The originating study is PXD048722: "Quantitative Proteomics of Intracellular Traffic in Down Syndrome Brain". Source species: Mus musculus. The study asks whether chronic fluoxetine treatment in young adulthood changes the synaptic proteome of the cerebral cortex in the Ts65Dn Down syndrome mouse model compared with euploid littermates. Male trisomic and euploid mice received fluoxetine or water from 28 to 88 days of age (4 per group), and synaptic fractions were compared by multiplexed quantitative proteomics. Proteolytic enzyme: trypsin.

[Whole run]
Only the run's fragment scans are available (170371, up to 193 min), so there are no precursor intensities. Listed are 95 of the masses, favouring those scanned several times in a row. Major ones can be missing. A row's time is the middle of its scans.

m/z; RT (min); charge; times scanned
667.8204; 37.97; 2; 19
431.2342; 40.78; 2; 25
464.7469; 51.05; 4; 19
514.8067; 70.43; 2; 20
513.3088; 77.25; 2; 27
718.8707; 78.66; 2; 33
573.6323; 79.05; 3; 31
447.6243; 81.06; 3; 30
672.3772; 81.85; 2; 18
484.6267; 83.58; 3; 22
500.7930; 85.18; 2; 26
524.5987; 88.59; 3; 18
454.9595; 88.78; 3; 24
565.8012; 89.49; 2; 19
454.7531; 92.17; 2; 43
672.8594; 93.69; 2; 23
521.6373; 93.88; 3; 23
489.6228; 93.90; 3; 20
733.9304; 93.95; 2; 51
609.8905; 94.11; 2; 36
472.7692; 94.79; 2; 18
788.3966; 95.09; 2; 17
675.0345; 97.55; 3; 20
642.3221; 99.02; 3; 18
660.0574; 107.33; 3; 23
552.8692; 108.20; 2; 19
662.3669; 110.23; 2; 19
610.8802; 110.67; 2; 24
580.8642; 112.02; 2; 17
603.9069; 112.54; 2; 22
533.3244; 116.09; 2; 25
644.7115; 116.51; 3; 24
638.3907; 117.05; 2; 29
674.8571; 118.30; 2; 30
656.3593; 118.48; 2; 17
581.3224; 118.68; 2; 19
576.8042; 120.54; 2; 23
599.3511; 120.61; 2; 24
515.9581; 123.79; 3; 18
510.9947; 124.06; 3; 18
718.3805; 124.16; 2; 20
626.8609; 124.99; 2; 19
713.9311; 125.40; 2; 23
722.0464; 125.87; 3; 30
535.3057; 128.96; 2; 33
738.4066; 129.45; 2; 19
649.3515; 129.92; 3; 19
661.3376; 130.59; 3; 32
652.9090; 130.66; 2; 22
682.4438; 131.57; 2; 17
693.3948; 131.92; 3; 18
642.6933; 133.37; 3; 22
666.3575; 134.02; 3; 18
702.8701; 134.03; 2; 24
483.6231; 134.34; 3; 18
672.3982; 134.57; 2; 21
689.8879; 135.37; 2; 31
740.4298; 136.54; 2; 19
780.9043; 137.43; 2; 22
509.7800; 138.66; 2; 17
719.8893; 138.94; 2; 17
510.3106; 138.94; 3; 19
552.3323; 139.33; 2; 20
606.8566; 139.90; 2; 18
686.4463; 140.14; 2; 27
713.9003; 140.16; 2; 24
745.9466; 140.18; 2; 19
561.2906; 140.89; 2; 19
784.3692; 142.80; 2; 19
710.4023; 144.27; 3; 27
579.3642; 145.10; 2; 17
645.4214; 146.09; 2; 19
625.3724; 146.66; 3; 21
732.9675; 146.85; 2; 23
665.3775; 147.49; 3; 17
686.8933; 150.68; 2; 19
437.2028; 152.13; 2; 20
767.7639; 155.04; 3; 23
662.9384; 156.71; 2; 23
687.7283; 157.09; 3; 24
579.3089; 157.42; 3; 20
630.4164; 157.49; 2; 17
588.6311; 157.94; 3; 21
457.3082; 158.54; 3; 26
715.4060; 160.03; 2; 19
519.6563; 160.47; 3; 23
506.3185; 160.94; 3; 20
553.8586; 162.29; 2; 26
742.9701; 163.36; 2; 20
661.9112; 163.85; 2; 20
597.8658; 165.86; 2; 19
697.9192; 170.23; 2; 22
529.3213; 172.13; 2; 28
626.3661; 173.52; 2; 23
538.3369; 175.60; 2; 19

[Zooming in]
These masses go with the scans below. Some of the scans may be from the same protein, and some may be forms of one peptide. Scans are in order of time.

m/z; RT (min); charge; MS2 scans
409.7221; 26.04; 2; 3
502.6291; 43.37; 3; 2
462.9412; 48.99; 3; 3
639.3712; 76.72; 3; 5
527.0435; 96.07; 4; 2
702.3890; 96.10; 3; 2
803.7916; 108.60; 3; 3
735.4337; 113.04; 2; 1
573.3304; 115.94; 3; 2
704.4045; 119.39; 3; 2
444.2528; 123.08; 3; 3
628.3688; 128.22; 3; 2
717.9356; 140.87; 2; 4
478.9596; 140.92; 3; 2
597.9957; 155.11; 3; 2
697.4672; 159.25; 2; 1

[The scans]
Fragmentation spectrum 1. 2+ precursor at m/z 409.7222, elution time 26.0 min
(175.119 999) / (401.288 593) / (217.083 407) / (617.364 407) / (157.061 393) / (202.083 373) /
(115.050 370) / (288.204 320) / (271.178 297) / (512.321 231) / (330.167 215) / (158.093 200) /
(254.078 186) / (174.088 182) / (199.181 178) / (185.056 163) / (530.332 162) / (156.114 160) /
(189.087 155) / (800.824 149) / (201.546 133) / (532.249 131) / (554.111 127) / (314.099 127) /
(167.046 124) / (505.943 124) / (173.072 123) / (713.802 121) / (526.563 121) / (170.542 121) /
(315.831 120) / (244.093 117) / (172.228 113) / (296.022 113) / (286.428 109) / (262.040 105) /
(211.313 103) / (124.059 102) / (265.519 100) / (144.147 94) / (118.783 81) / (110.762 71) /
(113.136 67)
Proposed sequence: none found

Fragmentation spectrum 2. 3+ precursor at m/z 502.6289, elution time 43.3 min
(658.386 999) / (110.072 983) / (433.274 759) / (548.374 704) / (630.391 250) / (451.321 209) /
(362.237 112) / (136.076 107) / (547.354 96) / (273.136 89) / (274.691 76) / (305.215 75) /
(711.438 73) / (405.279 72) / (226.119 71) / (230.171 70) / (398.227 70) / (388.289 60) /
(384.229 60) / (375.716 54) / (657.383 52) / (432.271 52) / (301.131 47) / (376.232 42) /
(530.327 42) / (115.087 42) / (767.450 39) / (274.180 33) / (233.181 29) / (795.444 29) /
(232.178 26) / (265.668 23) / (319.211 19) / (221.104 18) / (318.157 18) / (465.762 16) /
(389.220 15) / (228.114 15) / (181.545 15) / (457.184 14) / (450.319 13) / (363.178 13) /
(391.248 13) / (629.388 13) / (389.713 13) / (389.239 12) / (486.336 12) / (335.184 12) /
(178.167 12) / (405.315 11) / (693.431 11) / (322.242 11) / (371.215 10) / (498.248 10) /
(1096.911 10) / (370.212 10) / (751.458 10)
Proposed sequence: (+304.21)-GAPQHYPK(+304.21)
Probability correct: 99%
Other contenders: none close
Explained peaks:
ion	m/z
immonium H	110.072
immonium Y	136.076
int PQ	226.119
int HY-CO	273.136
y2^2	274.691
int HY	301.131
whole tag	305.215
b1	362.237
int PQH	363.178
b5-H2O^2	389.220
b5-NH3^2	389.713
b5^2	398.227
a2	405.279
b2	433.274
y1	451.321
b3	530.327
y2	548.374
a4	630.391
b4	658.386
y3-H2O	693.431
y3	711.438
a5	767.450
b5	795.444

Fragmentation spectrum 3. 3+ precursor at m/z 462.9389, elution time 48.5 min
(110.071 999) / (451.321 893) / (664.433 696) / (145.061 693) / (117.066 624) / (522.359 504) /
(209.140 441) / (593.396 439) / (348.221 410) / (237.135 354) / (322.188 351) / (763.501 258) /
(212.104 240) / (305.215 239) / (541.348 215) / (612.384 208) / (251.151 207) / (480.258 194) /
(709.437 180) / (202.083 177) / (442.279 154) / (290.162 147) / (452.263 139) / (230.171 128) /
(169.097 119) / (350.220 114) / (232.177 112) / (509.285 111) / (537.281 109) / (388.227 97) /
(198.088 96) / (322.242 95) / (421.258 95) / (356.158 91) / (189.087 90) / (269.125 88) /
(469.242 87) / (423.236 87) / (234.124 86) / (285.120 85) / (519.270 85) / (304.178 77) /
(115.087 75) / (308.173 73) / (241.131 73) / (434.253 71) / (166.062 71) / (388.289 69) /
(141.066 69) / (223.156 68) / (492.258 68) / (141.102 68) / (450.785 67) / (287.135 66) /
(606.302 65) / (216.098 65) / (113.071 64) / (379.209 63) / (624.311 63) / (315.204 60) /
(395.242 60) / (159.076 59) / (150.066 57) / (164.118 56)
Proposed sequence: SGGTALHVAAAK(+304.21)
Probability correct: 99%
Other contenders: none close
Explained peaks:
ion	m/z
immonium H	110.071
a2	117.066
int GT-H2O	141.066
b2	145.061
int GT	159.076
int GGT-H2O	198.088
b3	202.083
int HV-CO	209.140
int GGT	216.098
int LH-CO	223.156
int HV	237.135
int LH	251.151
b4-H2O	285.120
int GGTA	287.135
whole tag	305.215
int HVA	308.173
int ALH	322.188
int LHV	350.220
b5-H2O	356.158
int HVAA	379.209
int ALHV	421.258
int TALH	423.236
y6^2	450.785
y1	451.321
b6-H2O	469.242
y2	522.359
y3	593.396
b7-H2O	606.302
b7	624.311
y4	664.433
y5	763.501

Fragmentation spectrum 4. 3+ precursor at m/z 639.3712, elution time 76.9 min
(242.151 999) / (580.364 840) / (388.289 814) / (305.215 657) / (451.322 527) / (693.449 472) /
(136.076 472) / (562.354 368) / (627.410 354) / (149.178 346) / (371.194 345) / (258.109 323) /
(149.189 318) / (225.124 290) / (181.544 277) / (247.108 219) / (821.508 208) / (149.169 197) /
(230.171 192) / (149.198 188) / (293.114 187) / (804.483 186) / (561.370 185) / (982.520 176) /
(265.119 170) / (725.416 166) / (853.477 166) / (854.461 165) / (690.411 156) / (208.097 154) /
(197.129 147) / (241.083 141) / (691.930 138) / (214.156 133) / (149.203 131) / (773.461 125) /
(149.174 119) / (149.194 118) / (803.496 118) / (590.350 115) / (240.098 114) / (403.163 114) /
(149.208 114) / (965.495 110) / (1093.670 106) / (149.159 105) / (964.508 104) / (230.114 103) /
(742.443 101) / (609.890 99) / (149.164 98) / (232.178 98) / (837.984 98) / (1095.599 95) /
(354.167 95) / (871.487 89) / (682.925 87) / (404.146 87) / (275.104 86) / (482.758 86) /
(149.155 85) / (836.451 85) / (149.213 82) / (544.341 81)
Proposed sequence: IQEYEK(+304.21)QLEK(+304.21)
Probability correct: 99%
Other contenders: none close
Explained peaks:
ion	m/z
immonium Y	136.076
a2	214.156
b2-NH3	225.124
int QE-CO	230.114
int QE-H2O	240.098
b2	242.151
int QE	258.109
int EY-CO	265.119
int EY-H2O	275.104
int EY	293.114
whole tag	305.215
b3-NH3	354.167
b3	371.194
y1	451.322
int K(+304.21)Q	561.370
y2-H2O	562.354
y2	580.364
y5^2	627.410
y6-H2O^2	682.925
int EK(+304.21)Q	690.411
y6^2	691.930
y3	693.449
int YEK(+304.21)	725.416
y7^2	773.461
y4-H2O	803.496
y4-NH3	804.483
y4	821.508
y8^2	837.984
int YEK(+304.21)Q	853.477
int EYEK(+304.21)	854.461
b6	1095.599

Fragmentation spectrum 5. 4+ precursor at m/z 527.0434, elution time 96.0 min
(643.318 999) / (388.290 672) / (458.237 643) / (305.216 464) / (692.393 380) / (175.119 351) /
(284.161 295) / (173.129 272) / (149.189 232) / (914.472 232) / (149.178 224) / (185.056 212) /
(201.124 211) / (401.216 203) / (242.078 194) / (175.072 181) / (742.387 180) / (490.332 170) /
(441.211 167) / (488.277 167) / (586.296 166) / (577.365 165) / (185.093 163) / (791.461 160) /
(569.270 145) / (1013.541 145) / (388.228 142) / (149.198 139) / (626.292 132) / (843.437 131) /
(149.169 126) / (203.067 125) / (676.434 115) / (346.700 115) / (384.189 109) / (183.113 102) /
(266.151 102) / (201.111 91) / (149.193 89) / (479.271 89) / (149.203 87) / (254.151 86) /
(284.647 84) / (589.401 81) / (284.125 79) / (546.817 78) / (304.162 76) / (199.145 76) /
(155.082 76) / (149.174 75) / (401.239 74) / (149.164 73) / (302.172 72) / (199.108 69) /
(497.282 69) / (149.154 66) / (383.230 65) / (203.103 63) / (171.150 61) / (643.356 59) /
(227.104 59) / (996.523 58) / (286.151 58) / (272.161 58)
Proposed sequence: DSGK(+304.21)VTTVVATVGQGPER
Probability correct: 99%
Other contenders: none close
Explained peaks:
ion	m/z
int GP	155.082
int VV-CO	171.150
int VT-CO	173.129
a2	175.072
y1	175.119
int VT-H2O	183.113
b2-H2O	185.056
int TT-H2O	185.093
int PE-CO	199.108
int VV	199.145
y3^2	201.111
int VT	201.124
b2	203.067
int TT	203.103
int PE	227.104
b3-H2O	242.078
int VAT-H2O	254.151
int VAT	272.161
int GPE	284.125
int VTT-H2O	284.161
y5-H2O^2	284.647
y2-H2O	286.151
int VTT	302.172
y2	304.162
whole tag	305.216
b4^2	346.700
y3-NH3	384.189
y3	401.216
int VTTV	401.239
y4-NH3	441.211
y4	458.237
b7-H2O^2	488.277
int GK(+304.21)	490.332
b7^2	497.282
b8^2	546.817
y5-NH3	569.270
int SGK(+304.21)	577.365
y5	586.296
int GK(+304.21)V	589.401
y6-NH3	626.292
y6	643.318
int SGK(+304.21)V	676.434
b4	692.393
y7	742.387
b5	791.461
y8	843.437
y9	914.472
y10-NH3	996.523
y10	1013.541

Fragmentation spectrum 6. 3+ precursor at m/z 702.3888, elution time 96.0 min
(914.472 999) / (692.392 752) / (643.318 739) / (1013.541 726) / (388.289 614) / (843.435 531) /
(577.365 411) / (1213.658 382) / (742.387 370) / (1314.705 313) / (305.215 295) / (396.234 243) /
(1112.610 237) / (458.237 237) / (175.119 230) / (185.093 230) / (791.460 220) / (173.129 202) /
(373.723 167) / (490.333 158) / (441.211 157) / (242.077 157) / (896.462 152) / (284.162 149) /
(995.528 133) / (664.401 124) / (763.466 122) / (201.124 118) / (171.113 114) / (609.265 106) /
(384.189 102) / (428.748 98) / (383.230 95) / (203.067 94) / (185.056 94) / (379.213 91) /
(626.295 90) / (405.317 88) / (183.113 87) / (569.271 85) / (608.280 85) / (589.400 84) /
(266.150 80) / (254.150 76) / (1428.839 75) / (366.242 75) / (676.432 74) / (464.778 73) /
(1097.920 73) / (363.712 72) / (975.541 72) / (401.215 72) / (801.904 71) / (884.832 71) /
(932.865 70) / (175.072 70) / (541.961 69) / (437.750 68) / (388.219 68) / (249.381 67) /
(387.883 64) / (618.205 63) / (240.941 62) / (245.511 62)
Same neutral mass as scan 5, at another charge and at about the same time. Shared peaks include that scan's y1, y3, y4, y6, y7, y8, y9 and y10.
Proposed sequence: DSGK(+304.21)VTTVVATVGQGPER
Probability correct: 99%
Other contenders: none close
Explained peaks:
ion	m/z
int VA	171.113
int VT-CO	173.129
a2	175.072
y1	175.119
int VT-H2O	183.113
b2-H2O	185.056
int VT	201.124
b2	203.067
b3-H2O	242.077
whole tag	305.215
y3-NH3	384.189
b5^2	396.234
y3	401.215
b6-H2O^2	437.750
y4-NH3	441.211
y4	458.237
int GK(+304.21)	490.333
y5-NH3	569.271
int SGK(+304.21)	577.365
int GK(+304.21)V	589.400
y6-NH3	626.295
y6	643.318
a4	664.401
int SGK(+304.21)V	676.432
b4	692.392
y7	742.387
a5	763.466
b5	791.460
y8	843.435
y9-H2O	896.462
y9	914.472
b7-H2O	975.541
y10-H2O	995.528
y10	1013.541
y11	1112.610
y12	1213.658
y13	1314.705

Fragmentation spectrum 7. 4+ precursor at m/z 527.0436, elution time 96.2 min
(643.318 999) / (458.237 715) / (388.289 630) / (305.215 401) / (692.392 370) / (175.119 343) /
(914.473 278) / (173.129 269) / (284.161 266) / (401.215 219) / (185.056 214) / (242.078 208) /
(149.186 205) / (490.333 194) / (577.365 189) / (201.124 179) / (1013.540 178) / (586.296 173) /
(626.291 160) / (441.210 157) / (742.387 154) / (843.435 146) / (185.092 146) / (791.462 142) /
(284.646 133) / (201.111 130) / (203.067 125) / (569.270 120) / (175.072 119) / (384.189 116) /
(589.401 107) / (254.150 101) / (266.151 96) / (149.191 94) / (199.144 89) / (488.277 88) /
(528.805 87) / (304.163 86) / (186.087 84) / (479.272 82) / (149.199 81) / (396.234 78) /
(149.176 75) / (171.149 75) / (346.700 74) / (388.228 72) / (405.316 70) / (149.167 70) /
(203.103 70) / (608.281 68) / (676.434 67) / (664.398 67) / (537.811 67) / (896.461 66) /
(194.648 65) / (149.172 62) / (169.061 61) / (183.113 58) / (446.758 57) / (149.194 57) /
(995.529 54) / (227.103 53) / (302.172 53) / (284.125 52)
Same neutral mass as scan 6, in a different charge state and at about the same time. Recurring here: that scan's y1, y3, y4, y6, y7, y8, y9 and y10.
Proposed sequence: DSGK(+304.21)VTTVVATVGQGPER
Probability correct: 99%
Other contenders: none close
Explained peaks:
ion	m/z
int VV-CO	171.149
int VT-CO	173.129
a2	175.072
y1	175.119
int VT-H2O	183.113
b2-H2O	185.056
int TT-H2O	185.092
int GQ	186.087
int VV	199.144
y3^2	201.111
int VT	201.124
b2	203.067
int TT	203.103
int PE	227.103
b3-H2O	242.078
int GPE	284.125
int VTT-H2O	284.161
y5-H2O^2	284.646
int VTT	302.172
y2	304.163
whole tag	305.215
b4^2	346.700
y3-NH3	384.189
b5^2	396.234
y3	401.215
y4-NH3	441.210
b6^2	446.758
y4	458.237
b7-H2O^2	488.277
int GK(+304.21)	490.333
b8-H2O^2	537.811
y5-NH3	569.270
int SGK(+304.21)	577.365
y5	586.296
int GK(+304.21)V	589.401
y6-NH3	626.291
y6	643.318
a4	664.398
int SGK(+304.21)V	676.434
b4	692.392
y7	742.387
b5	791.462
y8	843.435
y9-H2O	896.461
y9	914.473
y10-H2O	995.529
y10	1013.540

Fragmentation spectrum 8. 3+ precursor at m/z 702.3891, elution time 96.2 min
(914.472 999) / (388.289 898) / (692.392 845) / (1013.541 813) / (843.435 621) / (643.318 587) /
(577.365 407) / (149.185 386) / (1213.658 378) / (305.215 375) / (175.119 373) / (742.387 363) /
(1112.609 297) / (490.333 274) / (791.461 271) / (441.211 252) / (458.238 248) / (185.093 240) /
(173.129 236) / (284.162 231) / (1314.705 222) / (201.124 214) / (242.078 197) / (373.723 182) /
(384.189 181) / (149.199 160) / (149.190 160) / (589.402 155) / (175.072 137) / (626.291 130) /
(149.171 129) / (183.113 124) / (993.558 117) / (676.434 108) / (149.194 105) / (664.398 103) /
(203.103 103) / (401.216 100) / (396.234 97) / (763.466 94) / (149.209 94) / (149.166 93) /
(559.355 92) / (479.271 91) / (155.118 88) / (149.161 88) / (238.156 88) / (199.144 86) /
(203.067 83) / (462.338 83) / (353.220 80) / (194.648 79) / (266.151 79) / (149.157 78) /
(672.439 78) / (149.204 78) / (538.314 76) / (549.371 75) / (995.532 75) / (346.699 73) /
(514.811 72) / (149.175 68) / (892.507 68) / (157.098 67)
Same neutral mass as scan 7, at another charge and at about the same time. The peaks in common include scan 7's y1, y3, y4, y6, y7, y8, y9 and y10.
Proposed sequence: DSGK(+304.21)VTTVVATVGQGPER
Probability correct: 99%
Other contenders: none close
Explained peaks:
ion	m/z
int VG	157.098
int VT-CO	173.129
a2	175.072
y1	175.119
int VT-H2O	183.113
int TT-H2O	185.093
int VV	199.144
int VT	201.124
b2	203.067
int TT	203.103
b3-H2O	242.078
whole tag	305.215
b4^2	346.699
y3-NH3	384.189
b5^2	396.234
y3	401.216
y4-NH3	441.211
y4	458.238
int GK(+304.21)-CO	462.338
int GK(+304.21)	490.333
int SGK(+304.21)-H2O	559.355
int SGK(+304.21)	577.365
int GK(+304.21)V	589.402
y6-NH3	626.291
y6	643.318
a4	664.398
int SGK(+304.21)V	676.434
b4	692.392
y7	742.387
a5	763.466
b5	791.461
y8	843.435
b6	892.507
y9	914.472
b7	993.558
y10-H2O	995.532
y10	1013.541
y11	1112.609
y12	1213.658
y13	1314.705

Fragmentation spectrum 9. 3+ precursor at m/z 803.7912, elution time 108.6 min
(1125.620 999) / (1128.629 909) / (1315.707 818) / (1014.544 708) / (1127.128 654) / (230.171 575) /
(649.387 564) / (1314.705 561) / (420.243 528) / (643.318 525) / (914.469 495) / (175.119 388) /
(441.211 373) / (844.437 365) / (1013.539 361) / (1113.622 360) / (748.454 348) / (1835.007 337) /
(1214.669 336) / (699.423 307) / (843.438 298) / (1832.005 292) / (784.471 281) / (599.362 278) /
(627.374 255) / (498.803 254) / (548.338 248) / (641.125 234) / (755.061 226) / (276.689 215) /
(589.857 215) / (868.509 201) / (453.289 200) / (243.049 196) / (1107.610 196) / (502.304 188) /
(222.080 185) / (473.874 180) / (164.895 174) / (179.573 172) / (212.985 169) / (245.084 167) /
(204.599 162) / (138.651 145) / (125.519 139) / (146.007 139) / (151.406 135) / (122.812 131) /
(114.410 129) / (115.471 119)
Compared with scan 8, this peptide measures about 304.21 Da heavier. Shared peaks include scan 8's y1, y6, y8, y9, y10 and y13. Shifted by that mass, divided by the ion's charge: scan 8's b4^2 to 498.803, b5^2 to 548.338.
Proposed sequence: (+304.21)-DSGK(+304.21)VTTVVATVGQGPER
Probability correct: 99%
Other contenders: none close
Explained peaks:
ion	m/z
y1	175.119
b1	420.243
y4-NH3	441.211
b4^2	498.803
b5^2	548.338
b6-H2O^2	589.857
y6	643.318
b7^2	649.387
b9^2	748.454
y8	843.438
y9	914.469
y10	1013.539
y13	1314.705
y13+i	1315.707

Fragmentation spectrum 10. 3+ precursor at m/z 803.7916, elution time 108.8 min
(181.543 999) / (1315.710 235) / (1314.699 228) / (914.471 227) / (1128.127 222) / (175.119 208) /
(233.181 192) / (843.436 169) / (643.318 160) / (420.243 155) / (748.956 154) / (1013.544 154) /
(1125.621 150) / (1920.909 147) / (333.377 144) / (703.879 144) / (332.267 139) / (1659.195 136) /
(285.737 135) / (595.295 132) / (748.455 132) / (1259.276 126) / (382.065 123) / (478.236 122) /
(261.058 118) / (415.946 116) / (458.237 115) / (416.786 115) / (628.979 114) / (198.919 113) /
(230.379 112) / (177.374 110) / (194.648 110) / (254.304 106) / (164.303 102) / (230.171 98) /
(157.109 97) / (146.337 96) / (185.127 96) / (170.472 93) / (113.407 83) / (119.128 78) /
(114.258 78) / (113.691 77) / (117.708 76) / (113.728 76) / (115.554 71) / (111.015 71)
The same precursor as scan 9 and at about the same time. The peaks in common include scan 9's b1, b9^2, y1, y6, y8, y9, y10 and y13.
Proposed sequence: (+304.21)-DSGK(+304.21)VTTVVATVGQGPER
Probability correct: 90%
Other contenders: none close
Explained peaks:
ion	m/z
y1-H2O	157.109
y1	175.119
b1	420.243
y4	458.237
y6	643.318
b9^2	748.455
b9^2+i	748.956
y8	843.436
y9	914.471
y10	1013.544
y13	1314.699
y13+i	1315.710

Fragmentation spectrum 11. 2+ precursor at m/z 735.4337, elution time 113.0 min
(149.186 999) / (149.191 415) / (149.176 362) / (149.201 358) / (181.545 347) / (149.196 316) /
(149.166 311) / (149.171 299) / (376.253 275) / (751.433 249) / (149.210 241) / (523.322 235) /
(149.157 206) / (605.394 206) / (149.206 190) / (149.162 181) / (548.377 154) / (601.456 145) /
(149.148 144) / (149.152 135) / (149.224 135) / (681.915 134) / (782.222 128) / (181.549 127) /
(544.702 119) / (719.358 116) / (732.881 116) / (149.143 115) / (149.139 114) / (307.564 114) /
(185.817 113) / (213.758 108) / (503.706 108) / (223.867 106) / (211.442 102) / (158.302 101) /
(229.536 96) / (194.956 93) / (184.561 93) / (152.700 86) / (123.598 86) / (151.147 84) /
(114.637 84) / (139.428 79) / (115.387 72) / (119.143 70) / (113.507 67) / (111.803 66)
Proposed sequence: (+304.21)-AFLDNGPK(+304.21)
Probability correct: 90%
Other contenders: none close
Explained peaks:
ion	m/z
b1	376.253
b2	523.322
y2	548.377
y3	605.394
b4	751.433

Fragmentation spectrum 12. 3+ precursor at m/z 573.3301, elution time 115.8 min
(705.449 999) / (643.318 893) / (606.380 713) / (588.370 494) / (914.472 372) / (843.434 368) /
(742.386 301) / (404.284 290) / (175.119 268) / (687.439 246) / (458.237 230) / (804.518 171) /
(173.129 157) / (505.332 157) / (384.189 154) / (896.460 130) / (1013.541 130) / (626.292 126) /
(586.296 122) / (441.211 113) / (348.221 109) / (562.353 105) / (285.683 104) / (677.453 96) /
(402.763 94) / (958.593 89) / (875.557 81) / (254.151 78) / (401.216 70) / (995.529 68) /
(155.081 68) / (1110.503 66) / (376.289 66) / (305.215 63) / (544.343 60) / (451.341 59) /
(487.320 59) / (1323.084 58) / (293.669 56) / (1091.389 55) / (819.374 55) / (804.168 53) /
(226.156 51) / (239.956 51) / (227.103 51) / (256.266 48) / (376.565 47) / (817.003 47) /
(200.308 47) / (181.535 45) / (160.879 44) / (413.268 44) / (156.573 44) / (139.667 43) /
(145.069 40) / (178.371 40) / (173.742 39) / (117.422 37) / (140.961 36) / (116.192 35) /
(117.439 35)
Compared with scan 5, this peptide measures about 387.18 Da lighter. Recurring here: scan 5's y3, y4, y5, y6, y7, y8, y9 and y10. Shifted by that mass: that scan's b5 to 404.284 (b1 here).
Proposed sequence: (+304.21)-VTTVVATVGQGPER
Probability correct: 99%
Other contenders: none close
Explained peaks:
ion	m/z
int GP	155.081
y1	175.119
int PE	227.103
whole tag	305.215
a1	376.289
y3-NH3	384.189
y3	401.216
b1	404.284
y4-NH3	441.211
y4	458.237
b2-H2O	487.320
b2	505.332
y5	586.296
b3-H2O	588.370
b3	606.380
y6-NH3	626.292
y6	643.318
a4	677.453
b4-H2O	687.439
b4	705.449
y7	742.386
b5	804.518
y8	843.434
b6	875.557
y9-H2O	896.460
y9	914.472
b7-H2O	958.593
y10-H2O	995.529
y10	1013.541

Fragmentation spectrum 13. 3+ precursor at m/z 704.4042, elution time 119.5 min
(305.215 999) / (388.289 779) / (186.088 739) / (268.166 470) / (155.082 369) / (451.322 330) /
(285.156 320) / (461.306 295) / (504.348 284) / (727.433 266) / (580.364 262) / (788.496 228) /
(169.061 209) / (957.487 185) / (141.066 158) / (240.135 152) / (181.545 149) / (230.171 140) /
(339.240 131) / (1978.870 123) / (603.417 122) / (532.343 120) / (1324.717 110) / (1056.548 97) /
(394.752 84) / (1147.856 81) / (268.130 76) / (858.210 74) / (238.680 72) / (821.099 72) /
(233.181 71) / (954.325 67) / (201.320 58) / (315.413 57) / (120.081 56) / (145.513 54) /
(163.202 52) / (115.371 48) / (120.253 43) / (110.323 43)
Proposed sequence: ANVAK(+304.21)PGLVDDFEK(+304.21)
Probability correct: 99%
Other contenders: none close
Explained peaks:
ion	m/z
immonium F	120.081
b2-NH3	169.061
b2	186.088
b3-NH3	268.130
int PGL	268.166
b3	285.156
whole tag	305.215
b5^2	394.752
y1	451.322
y2	580.364
int VAK(+304.21)	603.417
y3	727.433
b5	788.496
y5	957.487
y6	1056.548

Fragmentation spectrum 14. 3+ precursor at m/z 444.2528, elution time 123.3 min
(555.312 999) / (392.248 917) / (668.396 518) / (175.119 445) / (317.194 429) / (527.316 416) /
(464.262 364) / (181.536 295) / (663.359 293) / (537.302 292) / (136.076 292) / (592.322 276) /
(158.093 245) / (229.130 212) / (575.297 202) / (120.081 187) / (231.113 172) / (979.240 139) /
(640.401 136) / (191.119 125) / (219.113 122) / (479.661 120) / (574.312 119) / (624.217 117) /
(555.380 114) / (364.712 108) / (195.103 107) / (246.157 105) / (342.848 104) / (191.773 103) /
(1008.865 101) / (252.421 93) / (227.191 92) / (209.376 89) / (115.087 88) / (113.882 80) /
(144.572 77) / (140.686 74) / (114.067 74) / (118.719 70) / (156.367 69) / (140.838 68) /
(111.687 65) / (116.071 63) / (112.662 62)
Proposed sequence: (+304.21)-SYLAQFAAR
Probability correct: 99%
Other contenders: none close
Explained peaks:
ion	m/z
immonium F	120.081
immonium Y	136.076
y1-NH3	158.093
y1	175.119
int FA-CO	191.119
int FA	219.113
y2-NH3	229.130
y2	246.157
y3	317.194
b1	392.248
y4	464.262
a2	527.316
b2-H2O	537.302
b2	555.312
y5-NH3	575.297
y5	592.322
a3	640.401
y6	663.359
b3	668.396

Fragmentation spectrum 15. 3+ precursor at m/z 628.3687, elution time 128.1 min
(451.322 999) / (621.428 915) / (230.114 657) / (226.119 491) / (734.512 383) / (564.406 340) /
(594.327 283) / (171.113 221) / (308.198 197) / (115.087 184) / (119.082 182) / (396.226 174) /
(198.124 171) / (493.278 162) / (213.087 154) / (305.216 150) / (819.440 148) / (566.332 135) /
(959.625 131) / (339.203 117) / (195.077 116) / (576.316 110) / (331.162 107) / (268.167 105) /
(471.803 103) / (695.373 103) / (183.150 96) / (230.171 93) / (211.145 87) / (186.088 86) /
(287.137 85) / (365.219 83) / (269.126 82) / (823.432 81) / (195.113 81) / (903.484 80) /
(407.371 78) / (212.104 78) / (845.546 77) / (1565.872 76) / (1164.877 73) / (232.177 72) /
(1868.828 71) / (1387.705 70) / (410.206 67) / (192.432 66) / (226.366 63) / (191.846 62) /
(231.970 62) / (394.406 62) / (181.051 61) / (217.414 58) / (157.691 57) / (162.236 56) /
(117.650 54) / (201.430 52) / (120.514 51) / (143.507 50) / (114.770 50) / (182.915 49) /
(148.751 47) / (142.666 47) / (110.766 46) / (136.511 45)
Proposed sequence: TQTPPLGQTPQLGLK(+304.21)
Probability correct: 99%
Other contenders: none close
Explained peaks:
ion	m/z
int LG	171.113
int PL-CO	183.150
int GQ	186.088
int PP	195.113
int PQ-CO	198.124
int PL	211.145
b2-H2O	212.104
b2-NH3	213.087
int PQ	226.119
b2	230.114
int PLG	268.167
int GQT-H2O	269.126
int GQT	287.137
whole tag	305.216
int PPL	308.198
b3	331.162
int PQL	339.203
int PPLG	365.219
int PLGQ	396.226
b4-H2O	410.206
y1	451.322
y6-NH3^2	471.803
int PPLGQ	493.278
y2	564.406
int PPLGQT	594.327
y3	621.428
b7	695.373
y4	734.512
b8	823.432
y5-NH3	845.546
y6	959.625

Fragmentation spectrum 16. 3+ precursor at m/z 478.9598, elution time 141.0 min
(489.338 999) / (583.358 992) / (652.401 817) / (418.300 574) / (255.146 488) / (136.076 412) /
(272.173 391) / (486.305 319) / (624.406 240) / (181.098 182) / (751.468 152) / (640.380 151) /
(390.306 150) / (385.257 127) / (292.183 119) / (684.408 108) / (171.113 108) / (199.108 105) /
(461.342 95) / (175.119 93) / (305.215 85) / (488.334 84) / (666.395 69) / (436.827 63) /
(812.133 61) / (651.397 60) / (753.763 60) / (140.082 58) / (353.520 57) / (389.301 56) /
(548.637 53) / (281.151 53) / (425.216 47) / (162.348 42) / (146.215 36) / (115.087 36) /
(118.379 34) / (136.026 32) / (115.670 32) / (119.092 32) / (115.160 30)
Proposed sequence: (+304.21)-LAYVTPTIPR
Probability correct: 99%
Other contenders: none close
Explained peaks:
ion	m/z
immonium Y	136.076
int TP-CO	171.113
y1	175.119
int TP-H2O	181.098
int TP	199.108
y2-NH3	255.146
y2	272.173
y5^2	292.183
whole tag	305.215
y3	385.257
a1	390.306
b1	418.300
a2	461.342
y4	486.305
b2	489.338
y5	583.358
a3	624.406
b3	652.401
y6-H2O	666.395
y6	684.408
b4	751.468

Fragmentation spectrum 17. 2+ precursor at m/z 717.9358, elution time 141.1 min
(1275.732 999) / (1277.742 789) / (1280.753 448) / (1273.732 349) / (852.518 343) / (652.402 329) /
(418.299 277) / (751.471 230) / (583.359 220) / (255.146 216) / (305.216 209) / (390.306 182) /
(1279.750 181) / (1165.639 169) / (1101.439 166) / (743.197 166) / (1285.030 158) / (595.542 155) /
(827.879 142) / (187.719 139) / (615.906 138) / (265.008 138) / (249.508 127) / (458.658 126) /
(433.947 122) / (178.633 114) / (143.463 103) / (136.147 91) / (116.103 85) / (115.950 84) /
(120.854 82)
The same neutral mass as scan 16, at another charge and at about the same time. Recurring here: that scan's b1, b3, b4 and y5.
Proposed sequence: (+304.21)-LAYVTPTIPR
Probability correct: 90%
Other contenders: none close
Explained peaks:
ion	m/z
y2-NH3	255.146
whole tag	305.216
a1	390.306
b1	418.299
y5	583.359
b3	652.402
b4	751.471
b5	852.518

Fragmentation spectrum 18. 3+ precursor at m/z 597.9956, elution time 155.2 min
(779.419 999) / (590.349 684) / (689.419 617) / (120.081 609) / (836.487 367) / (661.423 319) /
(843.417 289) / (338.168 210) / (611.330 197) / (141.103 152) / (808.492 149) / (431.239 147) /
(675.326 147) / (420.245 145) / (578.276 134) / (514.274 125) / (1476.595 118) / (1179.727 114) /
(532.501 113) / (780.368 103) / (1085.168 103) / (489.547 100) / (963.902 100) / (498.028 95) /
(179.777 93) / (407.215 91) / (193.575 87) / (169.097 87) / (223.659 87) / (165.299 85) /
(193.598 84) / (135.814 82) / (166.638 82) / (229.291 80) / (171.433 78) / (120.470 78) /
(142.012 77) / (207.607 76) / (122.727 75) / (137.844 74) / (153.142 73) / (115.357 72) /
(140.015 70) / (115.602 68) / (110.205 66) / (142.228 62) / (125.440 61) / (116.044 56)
Proposed sequence: (+304.21)-DLGVFIPAPM(+15.99)AQGR
Probability correct: 99%
Other contenders: none close
Explained peaks:
ion	m/z
immonium F	120.081
int PA-CO	141.103
int PA	169.097
y4-NH3^2	207.607
y6^2	338.168
b1	420.245
y4	431.239
y5-CH4SO	514.274
y5	578.276
b3	590.349
y6-CH4SO	611.330
a4	661.423
y6	675.326
b4	689.419
y8-CH4SO	779.419
a5	808.492
b5	836.487
y8	843.417

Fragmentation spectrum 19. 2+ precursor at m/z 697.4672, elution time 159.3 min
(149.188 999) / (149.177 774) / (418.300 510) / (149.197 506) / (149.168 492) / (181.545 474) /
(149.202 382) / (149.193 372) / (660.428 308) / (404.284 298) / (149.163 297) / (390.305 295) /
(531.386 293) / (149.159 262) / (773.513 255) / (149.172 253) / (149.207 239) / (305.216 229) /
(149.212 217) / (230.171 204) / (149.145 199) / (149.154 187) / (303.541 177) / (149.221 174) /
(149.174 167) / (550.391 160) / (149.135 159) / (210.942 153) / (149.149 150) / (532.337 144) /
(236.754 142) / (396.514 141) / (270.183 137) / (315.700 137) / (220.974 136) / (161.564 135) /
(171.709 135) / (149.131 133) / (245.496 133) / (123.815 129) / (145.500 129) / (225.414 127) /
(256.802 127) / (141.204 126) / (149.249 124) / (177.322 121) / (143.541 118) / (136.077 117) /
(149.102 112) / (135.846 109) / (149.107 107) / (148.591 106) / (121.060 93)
Proposed sequence: (+304.21)-IIELAVK(+304.21)
Probability correct: 90%
Other contenders: none close
Explained peaks:
ion	m/z
whole tag	305.216
a1	390.305
b1	418.300
b2	531.386
y2	550.391
b3	660.428
b4	773.513

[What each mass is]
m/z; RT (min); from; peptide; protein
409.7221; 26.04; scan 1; not assigned; -
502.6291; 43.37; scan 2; (+304.21)-GAPQHYPK(+304.21); Eif4g2
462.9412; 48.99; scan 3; SGGTALHVAAAK(+304.21); Ppp1r12a
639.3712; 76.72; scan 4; IQEYEK(+304.21)QLEK(+304.21); Atp5pd
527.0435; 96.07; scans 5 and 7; DSGK(+304.21)VTTVVATVGQGPER; Gsk3a
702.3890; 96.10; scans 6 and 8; DSGK(+304.21)VTTVVATVGQGPER; Gsk3a
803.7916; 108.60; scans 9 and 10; (+304.21)-DSGK(+304.21)VTTVVATVGQGPER; Gsk3a
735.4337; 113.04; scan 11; (+304.21)-AFLDNGPK(+304.21); Eif4g2
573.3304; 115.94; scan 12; (+304.21)-VTTVVATVGQGPER; Gsk3a
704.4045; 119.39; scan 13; ANVAK(+304.21)PGLVDDFEK(+304.21); Atp5pd
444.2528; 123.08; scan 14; (+304.21)-SYLAQFAAR; Eif4g2
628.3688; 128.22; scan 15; TQTPPLGQTPQLGLK(+304.21); Eif4g2
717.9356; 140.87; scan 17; (+304.21)-LAYVTPTIPR; Ppp1r12a
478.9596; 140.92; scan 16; (+304.21)-LAYVTPTIPR; Ppp1r12a
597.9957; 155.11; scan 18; (+304.21)-DLGVFIPAPM(+15.99)AQGR; Eif4g2
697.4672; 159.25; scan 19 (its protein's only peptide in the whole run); (+304.21)-IIELAVK(+304.21); Oxnad1 (rests on one peptide)

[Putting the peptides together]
- Scans 2, 11, 14, 15 and 18: 5 peptides of Eukaryotic translation initiation factor 4 gamma 2 (Eif4g2, Q62448). These scans cover residues 24-31, 314-321, 333-346, 505-519 and 640-648 of its 906 residues.
- Scans 3, 16 and 17: 2 peptides of Protein phosphatase 1 regulatory subunit 12A (Ppp1r12a, Q9DBR7). These scans cover residues 198-209 and 494-503 of its 1029 residues.
- Scans 4 and 13: 2 peptides of ATP synthase peripheral stalk subunit d, mitochondrial (Atp5pd, Q9DCX2). These scans cover residues 59-72 and 112-121 of its 161 residues.
- Scans 5, 6, 7, 8, 9, 10 and 12: 2 peptides of Glycogen synthase kinase-3 alpha (Gsk3a, Q2NL51). These scans cover residues 96-113 of its 490 residues.